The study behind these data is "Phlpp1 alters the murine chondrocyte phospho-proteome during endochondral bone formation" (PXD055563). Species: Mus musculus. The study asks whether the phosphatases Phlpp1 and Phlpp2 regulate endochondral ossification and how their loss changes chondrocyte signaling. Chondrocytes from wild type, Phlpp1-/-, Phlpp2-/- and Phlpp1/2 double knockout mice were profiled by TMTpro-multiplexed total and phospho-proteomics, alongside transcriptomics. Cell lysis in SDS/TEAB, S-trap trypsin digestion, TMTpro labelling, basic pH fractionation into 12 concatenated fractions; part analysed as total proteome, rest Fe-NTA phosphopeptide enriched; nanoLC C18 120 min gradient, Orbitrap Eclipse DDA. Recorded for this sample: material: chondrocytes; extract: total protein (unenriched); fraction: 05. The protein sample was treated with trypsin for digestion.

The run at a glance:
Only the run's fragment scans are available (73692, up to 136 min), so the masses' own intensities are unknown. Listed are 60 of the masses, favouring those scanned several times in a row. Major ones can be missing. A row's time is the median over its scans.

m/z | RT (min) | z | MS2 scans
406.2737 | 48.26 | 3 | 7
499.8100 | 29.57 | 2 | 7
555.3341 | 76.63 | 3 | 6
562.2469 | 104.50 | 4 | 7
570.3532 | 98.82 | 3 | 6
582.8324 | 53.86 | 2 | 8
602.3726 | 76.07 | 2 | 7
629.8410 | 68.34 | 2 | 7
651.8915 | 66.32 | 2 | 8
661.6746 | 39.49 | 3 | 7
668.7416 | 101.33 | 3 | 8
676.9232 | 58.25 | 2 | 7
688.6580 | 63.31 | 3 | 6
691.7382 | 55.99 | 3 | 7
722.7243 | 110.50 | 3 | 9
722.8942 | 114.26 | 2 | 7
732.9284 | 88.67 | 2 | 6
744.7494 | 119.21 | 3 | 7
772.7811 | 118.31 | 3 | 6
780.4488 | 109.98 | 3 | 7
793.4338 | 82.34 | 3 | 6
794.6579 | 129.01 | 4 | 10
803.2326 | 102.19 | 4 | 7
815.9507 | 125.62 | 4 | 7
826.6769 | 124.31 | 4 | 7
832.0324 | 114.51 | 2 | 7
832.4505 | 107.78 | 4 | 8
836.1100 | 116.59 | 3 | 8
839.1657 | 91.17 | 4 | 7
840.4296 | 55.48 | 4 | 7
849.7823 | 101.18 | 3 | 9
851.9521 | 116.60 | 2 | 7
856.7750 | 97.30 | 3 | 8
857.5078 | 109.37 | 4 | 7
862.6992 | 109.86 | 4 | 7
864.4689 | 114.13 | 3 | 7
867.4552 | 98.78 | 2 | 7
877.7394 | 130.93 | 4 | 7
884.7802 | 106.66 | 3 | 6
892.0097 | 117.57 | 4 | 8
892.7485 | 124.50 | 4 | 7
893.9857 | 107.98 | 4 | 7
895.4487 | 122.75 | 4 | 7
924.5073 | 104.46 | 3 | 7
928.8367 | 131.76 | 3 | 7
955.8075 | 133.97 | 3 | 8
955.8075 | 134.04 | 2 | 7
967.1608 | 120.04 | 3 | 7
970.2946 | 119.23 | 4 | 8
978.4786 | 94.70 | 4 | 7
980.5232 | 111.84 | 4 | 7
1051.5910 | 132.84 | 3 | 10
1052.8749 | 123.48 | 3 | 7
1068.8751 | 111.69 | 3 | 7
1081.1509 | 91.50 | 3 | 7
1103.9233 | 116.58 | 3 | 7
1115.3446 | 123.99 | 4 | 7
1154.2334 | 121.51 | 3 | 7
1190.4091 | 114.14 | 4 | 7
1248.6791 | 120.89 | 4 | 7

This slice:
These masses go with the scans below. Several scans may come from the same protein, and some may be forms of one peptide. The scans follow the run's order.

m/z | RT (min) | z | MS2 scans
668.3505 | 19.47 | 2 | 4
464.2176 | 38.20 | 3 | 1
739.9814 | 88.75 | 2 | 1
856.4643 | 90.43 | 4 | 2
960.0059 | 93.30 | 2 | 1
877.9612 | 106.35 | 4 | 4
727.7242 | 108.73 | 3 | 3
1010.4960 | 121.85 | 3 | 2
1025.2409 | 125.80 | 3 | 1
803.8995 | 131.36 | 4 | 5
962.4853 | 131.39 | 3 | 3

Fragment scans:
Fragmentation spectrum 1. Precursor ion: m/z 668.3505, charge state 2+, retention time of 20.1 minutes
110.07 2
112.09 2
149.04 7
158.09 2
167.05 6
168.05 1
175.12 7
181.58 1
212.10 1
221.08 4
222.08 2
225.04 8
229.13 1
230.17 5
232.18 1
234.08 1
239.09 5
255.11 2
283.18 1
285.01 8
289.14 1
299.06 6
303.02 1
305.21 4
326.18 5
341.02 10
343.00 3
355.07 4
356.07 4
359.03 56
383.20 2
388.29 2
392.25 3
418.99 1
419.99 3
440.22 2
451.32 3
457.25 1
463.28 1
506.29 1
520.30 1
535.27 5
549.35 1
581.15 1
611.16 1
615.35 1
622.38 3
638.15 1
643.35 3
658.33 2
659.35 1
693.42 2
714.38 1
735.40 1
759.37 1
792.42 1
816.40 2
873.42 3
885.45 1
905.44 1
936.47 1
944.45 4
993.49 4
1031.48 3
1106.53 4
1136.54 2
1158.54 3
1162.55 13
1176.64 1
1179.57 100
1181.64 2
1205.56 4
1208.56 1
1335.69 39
Assignments:
175.12	y1 +R
457.25	y5
658.33	y8 +GGS
759.37	y9 +T
816.40	y10 +G
873.42	y11 +G
944.45	y12 +A
392.25	b1 +(tmtpro)-S
463.28	b2 +A
520.30	b3 +G
735.40	b6 +GTG
792.42	b7 +G
936.47	b9 +SG
993.49	b10 +G
158.09	y1-NH3
229.13	y2-NH3
326.18	y3-NH3
383.20	y4-NH3
440.22	y5-NH3
659.35	prec-H2O 2+
1335.69	prec
112.09	R-NH3 immonium
305.21	tag ion
Candidates, best first:
  (tmtpro)-SAGGTGGSGGPAR 0.90
Source protein: E3 ubiquitin-protein ligase TRIM47 (Trim47, Q8C0E3)

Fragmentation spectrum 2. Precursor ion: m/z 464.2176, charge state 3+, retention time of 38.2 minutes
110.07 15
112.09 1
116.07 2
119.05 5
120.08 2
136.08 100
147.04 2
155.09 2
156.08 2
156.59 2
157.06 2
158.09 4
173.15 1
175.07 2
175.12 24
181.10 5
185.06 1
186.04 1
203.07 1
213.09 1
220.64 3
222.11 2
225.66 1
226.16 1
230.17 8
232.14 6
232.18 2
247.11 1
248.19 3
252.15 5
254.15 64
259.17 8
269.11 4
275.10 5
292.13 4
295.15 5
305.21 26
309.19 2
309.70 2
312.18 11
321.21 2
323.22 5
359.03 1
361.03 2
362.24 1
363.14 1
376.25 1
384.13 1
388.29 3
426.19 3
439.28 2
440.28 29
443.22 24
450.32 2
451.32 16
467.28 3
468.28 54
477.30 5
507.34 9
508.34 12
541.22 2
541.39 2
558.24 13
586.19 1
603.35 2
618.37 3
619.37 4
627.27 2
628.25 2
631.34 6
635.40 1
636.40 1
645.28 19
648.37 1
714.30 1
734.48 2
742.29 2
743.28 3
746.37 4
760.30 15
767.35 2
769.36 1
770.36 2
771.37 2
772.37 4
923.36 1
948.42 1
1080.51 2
Assignments:
175.12	y1 +R
312.18	y2 +H
156.59	y2 2+
443.22	y3 +M
222.11	y3 2+
558.24	y4 +D
645.28	y5 +S
760.30	y6 +N(deam)
923.36	y7 +Y
468.28	b1 +(tmtpro)-Y
631.34	b2 +Y
746.37	b3 +N(deam)
948.42	b5 +SD
158.09	y1-NH3
295.15	y2-NH3
426.19	y3-NH3
541.22	y4-NH3
627.27	y5-H2O
628.25	y5-NH3
742.29	y6-H2O
743.28	y6-NH3
440.28	a1
603.35	a2
175.07	internal-N(deam)S-CO
185.06	internal-N(deam)S-H2O
203.07	internal-N(deam)S
269.11	internal-MH
384.13	internal-DMH
110.07	H immonium
112.09	R-NH3 immonium
136.08	Y immonium
305.21	tag ion
Candidates, best first:
  (tmtpro)-YYN(deam)SDMHR 0.99
Source protein: Spermidine synthase (Srm, Q64674)

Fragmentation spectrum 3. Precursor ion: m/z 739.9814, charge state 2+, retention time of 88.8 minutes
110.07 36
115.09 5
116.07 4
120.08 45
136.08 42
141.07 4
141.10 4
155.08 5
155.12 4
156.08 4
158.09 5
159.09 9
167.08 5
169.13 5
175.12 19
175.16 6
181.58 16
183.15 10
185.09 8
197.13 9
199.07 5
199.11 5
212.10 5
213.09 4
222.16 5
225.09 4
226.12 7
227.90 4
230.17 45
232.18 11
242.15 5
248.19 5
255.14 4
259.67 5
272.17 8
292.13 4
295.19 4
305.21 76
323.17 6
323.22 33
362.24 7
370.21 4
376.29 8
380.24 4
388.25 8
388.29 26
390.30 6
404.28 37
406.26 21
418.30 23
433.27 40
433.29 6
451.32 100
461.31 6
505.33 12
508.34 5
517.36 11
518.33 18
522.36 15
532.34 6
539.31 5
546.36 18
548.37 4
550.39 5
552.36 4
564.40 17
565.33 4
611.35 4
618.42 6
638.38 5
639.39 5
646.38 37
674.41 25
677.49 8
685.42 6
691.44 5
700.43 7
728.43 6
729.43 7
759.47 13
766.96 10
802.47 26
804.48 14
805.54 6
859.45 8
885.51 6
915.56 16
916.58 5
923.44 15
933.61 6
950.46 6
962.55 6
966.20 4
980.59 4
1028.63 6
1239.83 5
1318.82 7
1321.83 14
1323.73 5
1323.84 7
Assignments:
451.32	y1 +K(tmtpro)
564.40	y2 +L
677.49	y3 +L
805.54	y4 +Q
933.61	y5 +Q
433.27	b1 +(tmtpro)-Q
546.36	b2 +L
674.41	b3 +Q
802.47	b4 +Q
915.56	b5 +L
1028.63	b6 +L
916.58	y5-NH3
370.21	internal-LQQ
305.21	tag ion
Candidates, best first:
  (tmtpro)-QLQQLLK(tmtpro) 0.98
Source protein: Fibulin-7 (Fbln7, Q501P1)

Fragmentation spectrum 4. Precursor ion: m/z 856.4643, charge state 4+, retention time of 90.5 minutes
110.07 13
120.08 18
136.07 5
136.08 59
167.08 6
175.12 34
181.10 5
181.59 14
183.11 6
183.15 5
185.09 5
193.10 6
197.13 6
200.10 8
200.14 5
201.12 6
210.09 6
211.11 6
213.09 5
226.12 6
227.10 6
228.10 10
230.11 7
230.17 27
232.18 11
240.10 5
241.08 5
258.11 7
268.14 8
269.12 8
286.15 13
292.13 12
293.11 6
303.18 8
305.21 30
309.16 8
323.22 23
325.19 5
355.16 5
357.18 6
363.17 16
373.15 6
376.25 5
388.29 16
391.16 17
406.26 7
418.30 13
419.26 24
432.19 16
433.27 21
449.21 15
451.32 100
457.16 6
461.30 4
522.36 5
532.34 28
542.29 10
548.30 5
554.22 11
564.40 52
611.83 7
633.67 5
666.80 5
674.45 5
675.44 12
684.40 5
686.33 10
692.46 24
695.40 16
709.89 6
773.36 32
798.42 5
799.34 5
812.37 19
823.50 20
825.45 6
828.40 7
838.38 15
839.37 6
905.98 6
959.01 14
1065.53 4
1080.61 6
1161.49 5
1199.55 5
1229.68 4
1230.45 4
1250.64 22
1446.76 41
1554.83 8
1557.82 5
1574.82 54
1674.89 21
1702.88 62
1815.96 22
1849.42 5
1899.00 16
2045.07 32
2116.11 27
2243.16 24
Assignments:
451.32	y1 +K(tmtpro)
564.40	y2 +L
692.46	y3 +Q
823.50	y4 +M
1080.61	y6 +EQ
1229.68	y18 2+
419.26	b1 +(tmtpro)-N
1250.64	b8
1446.76	b10 +PV
1574.82	b11 +Q
1702.88	b12 +Q
1815.96	b13 +L
959.01	b14 2+ +T
2045.07	b15 +Q
2116.11	b16 +A
674.45	y3-H2O
675.44	y3-NH3
1899.00	b14-H2O
1674.89	a12
325.19	internal-PVQ
357.18	internal-QVE
363.17	internal-TNF
120.08	F immonium
305.21	tag ion
Candidates, best first:
  (tmtpro)-NPSTNFREPVQQLTQAQVEQMQLK(tmtpro) 0.99
Source protein: Spermidine synthase (Srm, Q64674)

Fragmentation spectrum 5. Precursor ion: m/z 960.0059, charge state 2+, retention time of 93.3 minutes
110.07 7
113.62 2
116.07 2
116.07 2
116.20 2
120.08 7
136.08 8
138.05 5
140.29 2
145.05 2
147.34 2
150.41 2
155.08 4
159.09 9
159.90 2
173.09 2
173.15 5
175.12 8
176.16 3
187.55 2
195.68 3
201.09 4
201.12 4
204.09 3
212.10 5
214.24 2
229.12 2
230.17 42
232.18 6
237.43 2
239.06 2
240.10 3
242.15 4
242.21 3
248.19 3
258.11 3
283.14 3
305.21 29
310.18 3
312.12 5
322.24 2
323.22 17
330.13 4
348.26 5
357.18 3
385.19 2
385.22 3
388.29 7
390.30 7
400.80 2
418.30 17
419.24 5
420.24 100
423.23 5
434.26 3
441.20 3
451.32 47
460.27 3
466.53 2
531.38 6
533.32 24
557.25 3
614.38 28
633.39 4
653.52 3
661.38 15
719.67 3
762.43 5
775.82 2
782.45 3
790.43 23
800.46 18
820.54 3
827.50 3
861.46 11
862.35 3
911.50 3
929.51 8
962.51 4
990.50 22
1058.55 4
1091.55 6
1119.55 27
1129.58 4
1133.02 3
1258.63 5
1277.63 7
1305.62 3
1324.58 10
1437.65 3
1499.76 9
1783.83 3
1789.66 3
Assignments: none
Candidates, best first: none found

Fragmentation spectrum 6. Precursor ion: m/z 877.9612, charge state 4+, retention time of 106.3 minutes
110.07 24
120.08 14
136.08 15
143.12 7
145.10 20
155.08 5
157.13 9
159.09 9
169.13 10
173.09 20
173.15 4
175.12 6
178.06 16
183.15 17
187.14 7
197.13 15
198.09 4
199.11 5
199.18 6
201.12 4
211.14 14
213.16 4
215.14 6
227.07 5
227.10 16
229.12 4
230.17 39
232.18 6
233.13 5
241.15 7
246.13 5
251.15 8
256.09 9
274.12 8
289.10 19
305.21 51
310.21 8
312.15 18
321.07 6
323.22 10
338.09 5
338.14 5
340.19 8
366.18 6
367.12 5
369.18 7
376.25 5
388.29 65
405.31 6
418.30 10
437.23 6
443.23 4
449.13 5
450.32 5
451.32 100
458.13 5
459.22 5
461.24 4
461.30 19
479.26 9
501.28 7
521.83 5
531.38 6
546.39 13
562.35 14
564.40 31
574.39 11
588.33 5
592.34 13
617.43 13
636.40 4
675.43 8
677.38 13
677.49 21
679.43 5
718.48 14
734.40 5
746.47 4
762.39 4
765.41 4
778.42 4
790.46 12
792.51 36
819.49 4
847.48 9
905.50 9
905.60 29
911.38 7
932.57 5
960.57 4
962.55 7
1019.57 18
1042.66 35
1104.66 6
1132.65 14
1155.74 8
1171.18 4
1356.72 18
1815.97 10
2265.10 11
Assignments:
451.32	y1 +K(tmtpro)
564.40	y2 +I
677.49	y3 +L
792.51	y4 +D
905.60	y5 +L
1042.66	y6 +H
521.83	y6 2+
1155.74	y7 +L
1815.97	y12
173.09	b2 +TA
718.48	b4 +LK(tmtpro)
962.55	b6 +ED
1019.57	b7 +G
1132.65	b8 +I
546.39	y2-H2O
155.08	b2-H2O
501.28	b7-H2O 2+
145.10	a2
1104.66	a8
366.18	internal-HLD
437.23	internal-WLH
449.13	internal-C(cam)C(cam)Q
479.26	internal-LHLD
617.43	internal-ALK(tmtpro)
675.43	internal-LK(tmtpro)E
677.38	internal-K(tmtpro)ED
734.40	internal-K(tmtpro)EDG
746.47	internal-ALK(tmtpro)E
790.46	internal-LK(tmtpro)ED
110.07	H immonium
159.09	W immonium
305.21	tag ion
Candidates, best first:
  TALK(tmtpro)EDGILC(cam)C(cam)QGEC(cam)QWLHLDLIK(tmtpro) 0.99
Source protein: Spermidine synthase (Srm, Q64674)

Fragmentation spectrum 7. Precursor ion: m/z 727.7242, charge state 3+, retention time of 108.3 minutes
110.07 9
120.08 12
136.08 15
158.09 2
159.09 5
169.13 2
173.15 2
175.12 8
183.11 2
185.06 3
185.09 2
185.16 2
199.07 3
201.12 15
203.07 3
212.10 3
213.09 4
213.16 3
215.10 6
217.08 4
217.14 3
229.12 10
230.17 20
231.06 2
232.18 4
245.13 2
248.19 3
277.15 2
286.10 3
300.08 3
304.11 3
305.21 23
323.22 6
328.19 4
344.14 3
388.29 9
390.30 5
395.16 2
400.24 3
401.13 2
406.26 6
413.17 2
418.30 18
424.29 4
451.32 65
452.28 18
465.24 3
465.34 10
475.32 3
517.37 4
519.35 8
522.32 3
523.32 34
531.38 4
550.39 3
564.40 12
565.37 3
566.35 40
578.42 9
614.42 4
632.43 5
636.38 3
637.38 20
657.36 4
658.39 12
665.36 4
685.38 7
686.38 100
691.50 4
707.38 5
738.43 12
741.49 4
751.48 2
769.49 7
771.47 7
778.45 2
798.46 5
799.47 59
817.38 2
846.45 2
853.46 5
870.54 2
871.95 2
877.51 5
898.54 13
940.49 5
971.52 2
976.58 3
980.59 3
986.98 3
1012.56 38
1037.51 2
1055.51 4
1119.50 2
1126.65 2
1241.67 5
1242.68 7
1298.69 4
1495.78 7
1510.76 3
Assignments:
451.32	y1 +K(tmtpro)
566.35	y2 +D
637.38	y3 +A
738.43	y4 +T
853.46	y5 +D
940.49	y6 +S
1055.51	y7 +D
1495.78	y11
452.28	b1 +(tmtpro)-F
523.32	b2 +A
686.38	b3 +Y
799.47	b4 +I
898.54	b5 +V
1126.65	b7 +DL
1241.67	b8 +D
1037.51	y7-H2O
424.29	a1
658.39	a3
771.47	a4
870.54	a5
185.06	internal-DS-H2O
185.16	internal-IV-CO
199.07	internal-DT-H2O
201.12	internal-DL-CO
203.07	internal-DS
213.16	internal-IV
215.10	internal-VD
217.08	internal-DT
229.12	internal-DL
277.15	internal-YI
286.10	internal-SDT-H2O
304.11	internal-SDT
328.19	internal-IVD
344.14	internal-DLD
120.08	F immonium
136.08	Y immonium
305.21	tag ion
1242.68	b8 13C
Candidates, best first:
  (tmtpro)-FAYIVDLDSDTADK(tmtpro) 0.99
Source protein: E3 ubiquitin-protein ligase TRIM47 (Trim47, Q8C0E3)

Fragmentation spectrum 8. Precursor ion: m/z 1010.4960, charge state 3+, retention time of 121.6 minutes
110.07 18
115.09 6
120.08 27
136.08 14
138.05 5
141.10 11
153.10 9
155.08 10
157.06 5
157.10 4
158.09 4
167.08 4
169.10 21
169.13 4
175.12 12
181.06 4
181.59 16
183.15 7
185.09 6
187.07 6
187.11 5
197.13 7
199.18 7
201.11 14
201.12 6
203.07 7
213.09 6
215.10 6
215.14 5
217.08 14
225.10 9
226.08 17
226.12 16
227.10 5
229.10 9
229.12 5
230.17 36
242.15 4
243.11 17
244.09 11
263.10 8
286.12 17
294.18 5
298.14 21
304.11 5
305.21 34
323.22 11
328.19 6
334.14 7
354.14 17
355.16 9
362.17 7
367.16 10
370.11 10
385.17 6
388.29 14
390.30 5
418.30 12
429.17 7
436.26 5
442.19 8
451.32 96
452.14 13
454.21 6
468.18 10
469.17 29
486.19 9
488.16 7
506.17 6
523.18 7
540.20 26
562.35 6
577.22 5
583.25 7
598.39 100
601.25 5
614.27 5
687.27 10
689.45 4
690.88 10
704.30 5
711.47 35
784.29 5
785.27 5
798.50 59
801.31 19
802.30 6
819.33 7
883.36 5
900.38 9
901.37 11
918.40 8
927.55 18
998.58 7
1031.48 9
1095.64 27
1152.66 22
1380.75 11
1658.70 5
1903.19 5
Assignments:
451.32	y1 +K(tmtpro)
598.39	y2 +F
711.47	y3 +L
798.50	y4 +S
927.55	y5 +E
998.58	y6 +A
1095.64	y7 +P
1152.66	y8 +G
1380.75	y10 +PM
690.88	y10 2+
243.11	b2 +QN
486.19	b4 +QD
704.30	b6 +AF
819.33	b7 +D
918.40	b8 +V
1031.48	b9 +I
225.10	b2-H2O
226.08	b2-NH3
354.14	b3-NH3
468.18	b4-H2O
469.17	b4-NH3
540.20	b5-NH3
687.27	b6-NH3
801.31	b7-H2O
802.30	b7-NH3
900.38	b8-H2O
901.37	b8-NH3
141.10	internal-PA-CO
155.08	internal-GP
169.10	internal-PA
185.09	internal-DP-CO
187.07	internal-DA
187.11	internal-DV-CO
197.13	internal-IT-H2O
201.11	internal-PM-CO
201.12	internal-SL
203.07	internal-DS
213.09	internal-DP
215.10	internal-DV
215.14	internal-IT
217.08	internal-TD
226.12	internal-GPA
229.10	internal-PM
244.09	internal-QD
263.10	internal-FD
286.12	internal-PMG
298.14	internal-PAE
304.11	internal-TDS
328.19	internal-DVI
334.14	internal-DAF
355.16	internal-GPAE
362.17	internal-FDV
385.17	internal-PAES
429.17	internal-NQDA
454.21	internal-PMGPA
583.25	internal-PMGPAE
120.08	F immonium
305.21	tag ion
Candidates, best first:
  QNQDAFDVIITDSSDPMGPAESLFK(tmtpro) 0.99
Source protein: Spermidine synthase (Srm, Q64674)

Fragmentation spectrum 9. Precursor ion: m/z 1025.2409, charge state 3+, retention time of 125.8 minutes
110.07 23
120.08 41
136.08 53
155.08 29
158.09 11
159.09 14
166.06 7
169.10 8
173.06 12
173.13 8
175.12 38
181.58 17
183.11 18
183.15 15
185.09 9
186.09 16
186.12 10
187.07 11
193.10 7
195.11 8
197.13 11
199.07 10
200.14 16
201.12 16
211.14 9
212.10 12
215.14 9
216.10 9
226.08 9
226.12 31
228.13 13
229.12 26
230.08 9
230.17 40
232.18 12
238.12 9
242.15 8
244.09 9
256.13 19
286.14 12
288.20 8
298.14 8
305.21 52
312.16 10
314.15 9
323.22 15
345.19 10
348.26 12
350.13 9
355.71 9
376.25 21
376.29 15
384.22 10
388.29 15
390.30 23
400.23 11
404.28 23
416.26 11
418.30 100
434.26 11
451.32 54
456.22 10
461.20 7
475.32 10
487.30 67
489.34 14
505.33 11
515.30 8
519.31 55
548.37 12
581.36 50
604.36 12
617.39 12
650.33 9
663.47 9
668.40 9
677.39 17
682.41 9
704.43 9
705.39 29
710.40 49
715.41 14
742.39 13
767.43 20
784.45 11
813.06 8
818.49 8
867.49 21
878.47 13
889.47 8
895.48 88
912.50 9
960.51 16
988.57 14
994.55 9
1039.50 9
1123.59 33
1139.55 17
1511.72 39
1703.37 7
Assignments: none
Candidates, best first: unassigned

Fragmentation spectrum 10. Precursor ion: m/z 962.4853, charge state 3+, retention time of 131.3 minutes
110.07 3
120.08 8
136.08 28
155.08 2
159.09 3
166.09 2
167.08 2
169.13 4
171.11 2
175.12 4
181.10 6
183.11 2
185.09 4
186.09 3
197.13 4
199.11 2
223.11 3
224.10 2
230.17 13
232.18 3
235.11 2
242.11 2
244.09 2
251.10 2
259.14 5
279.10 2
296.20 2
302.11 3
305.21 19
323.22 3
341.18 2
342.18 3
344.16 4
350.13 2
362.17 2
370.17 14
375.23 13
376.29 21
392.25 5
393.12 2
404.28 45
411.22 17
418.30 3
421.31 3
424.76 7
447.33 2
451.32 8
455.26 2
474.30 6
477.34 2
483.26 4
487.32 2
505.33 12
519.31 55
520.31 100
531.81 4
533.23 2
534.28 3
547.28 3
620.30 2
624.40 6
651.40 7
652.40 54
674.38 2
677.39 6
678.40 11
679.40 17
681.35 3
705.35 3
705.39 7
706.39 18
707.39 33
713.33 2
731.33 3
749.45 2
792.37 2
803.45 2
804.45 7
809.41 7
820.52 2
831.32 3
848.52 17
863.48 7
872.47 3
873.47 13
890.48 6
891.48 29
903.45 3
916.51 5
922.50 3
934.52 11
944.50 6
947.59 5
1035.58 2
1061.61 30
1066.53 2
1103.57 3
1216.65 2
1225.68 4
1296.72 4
Assignments:
166.09	y1 +F
223.11	y2 +G
705.35	y7
1066.53	y10 +PTY
392.25	b1 +(tmtpro)-S
505.33	b2 +L
652.40	b3 +F
749.45	b4 +P
848.52	b5 +V
947.59	b6 +V
1225.68	b8 +DY
1296.72	b9 +A
487.32	b2-H2O
477.34	a2
624.40	a3
820.52	a5
120.08	F immonium
136.08	Y immonium
305.21	tag ion
Candidates, best first:
  (tmtpro)-SLFPVVDYAYC(cam)SIPTYPSGQIGF 0.99
Source protein: Spermidine synthase (Srm, Q64674)

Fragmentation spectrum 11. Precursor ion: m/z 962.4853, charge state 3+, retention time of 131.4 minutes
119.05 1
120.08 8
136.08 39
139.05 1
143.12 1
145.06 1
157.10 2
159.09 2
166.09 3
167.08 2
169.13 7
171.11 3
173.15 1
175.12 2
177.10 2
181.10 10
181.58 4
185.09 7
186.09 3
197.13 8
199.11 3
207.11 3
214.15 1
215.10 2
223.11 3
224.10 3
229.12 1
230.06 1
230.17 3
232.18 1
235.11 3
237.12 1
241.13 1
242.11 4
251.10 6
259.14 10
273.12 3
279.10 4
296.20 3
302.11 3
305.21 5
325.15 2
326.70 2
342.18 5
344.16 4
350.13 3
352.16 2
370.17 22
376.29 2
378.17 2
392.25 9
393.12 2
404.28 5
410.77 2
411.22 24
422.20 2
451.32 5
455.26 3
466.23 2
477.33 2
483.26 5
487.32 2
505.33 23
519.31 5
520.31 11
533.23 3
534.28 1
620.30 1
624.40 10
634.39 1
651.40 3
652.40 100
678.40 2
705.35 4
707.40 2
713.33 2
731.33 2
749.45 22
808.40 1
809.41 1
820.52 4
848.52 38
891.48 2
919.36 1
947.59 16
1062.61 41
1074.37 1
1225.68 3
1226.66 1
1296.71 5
The same precursor as scan 10 and at about the same time. Recurring here: that scan's b4, b5, b6, b8, b9, y1, y2 and y7.
Assignments:
166.09	y1 +F
223.11	y2 +G
705.35	y7
392.25	b1 +(tmtpro)-S
505.33	b2 +L
652.40	b3 +F
749.45	b4 +P
848.52	b5 +V
947.59	b6 +V
1062.61	b7 +D
1225.68	b8 +Y
1296.71	b9 +A
487.32	b2-H2O
634.39	b3-H2O
477.33	a2
624.40	a3
820.52	a5
143.12	internal-IG-CO
145.06	internal-SG
157.10	internal-PS-CO
167.08	internal-PS-H2O
169.13	internal-PV-CO
171.11	internal-IG
181.10	internal-PT-H2O
185.09	internal-PS
186.09	internal-GQ
197.13	internal-PV
199.11	internal-PT
207.11	internal-YA-CO
215.10	internal-VD
224.10	internal-PSG-H2O
235.11	internal-YA
242.11	internal-PSG
251.10	internal-DY-CO
273.12	internal-SGQ
279.10	internal-DY
296.20	internal-PVV
350.13	internal-DYA
370.17	internal-PSGQ
378.17	internal-VDY
411.22	internal-PVVD
483.26	internal-PSGQI
120.08	F immonium
136.08	Y immonium
305.21	tag ion
Candidates, best first:
  (tmtpro)-SLFPVVDYAYC(cam)SIPTYPSGQIGF 0.99
Source protein: Spermidine synthase (Srm, Q64674)

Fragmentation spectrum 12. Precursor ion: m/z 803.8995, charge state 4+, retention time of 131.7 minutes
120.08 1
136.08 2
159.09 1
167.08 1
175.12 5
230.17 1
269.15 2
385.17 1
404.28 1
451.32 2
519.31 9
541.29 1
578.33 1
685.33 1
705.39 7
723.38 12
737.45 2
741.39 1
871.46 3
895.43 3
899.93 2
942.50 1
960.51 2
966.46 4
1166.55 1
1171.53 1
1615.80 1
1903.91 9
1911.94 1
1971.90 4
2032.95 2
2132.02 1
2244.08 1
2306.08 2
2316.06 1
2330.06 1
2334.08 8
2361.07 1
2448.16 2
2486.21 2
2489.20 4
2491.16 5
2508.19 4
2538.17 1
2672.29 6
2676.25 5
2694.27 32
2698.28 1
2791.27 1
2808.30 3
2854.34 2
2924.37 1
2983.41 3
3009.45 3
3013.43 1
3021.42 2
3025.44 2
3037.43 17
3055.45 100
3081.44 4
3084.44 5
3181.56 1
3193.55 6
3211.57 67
Assignments: none
Candidates, best first: unknown

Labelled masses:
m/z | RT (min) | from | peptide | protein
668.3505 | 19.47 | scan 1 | (tmtpro)-SAGGTGGSGGPAR | Trim47
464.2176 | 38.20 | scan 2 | (tmtpro)-YYN(deam)SDMHR | Srm
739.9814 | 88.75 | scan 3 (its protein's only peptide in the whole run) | (tmtpro)-QLQQLLK(tmtpro) | Fbln7 (rests on one peptide)
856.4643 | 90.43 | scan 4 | (tmtpro)-NPSTNFREPVQQLTQAQVEQMQLK(tmtpro) | Srm
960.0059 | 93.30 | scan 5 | unassigned | -
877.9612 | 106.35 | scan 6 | TALK(tmtpro)EDGILC(cam)C(cam)QGEC(cam)QWLHLDLIK(tmtpro) | Srm
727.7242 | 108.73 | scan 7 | (tmtpro)-FAYIVDLDSDTADK(tmtpro) | Trim47
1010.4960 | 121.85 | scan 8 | QNQDAFDVIITDSSDPMGPAESLFK(tmtpro) | Srm
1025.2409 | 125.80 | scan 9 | unassigned | -
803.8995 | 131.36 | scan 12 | unassigned | -
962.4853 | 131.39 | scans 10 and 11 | (tmtpro)-SLFPVVDYAYC(cam)SIPTYPSGQIGF | Srm

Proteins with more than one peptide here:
- Scans 1 and 7: 2 peptides of E3 ubiquitin-protein ligase TRIM47 (Trim47, Q8C0E3). These scans cover residues 41-53 and 429-442 of its 641 residues.
- Scans 2, 4, 6, 8, 10 and 11: 5 peptides of Spermidine synthase (Srm, Q64674). These scans cover residues 162-186, 195-218, 226-248 and 254-285 of its 302 residues.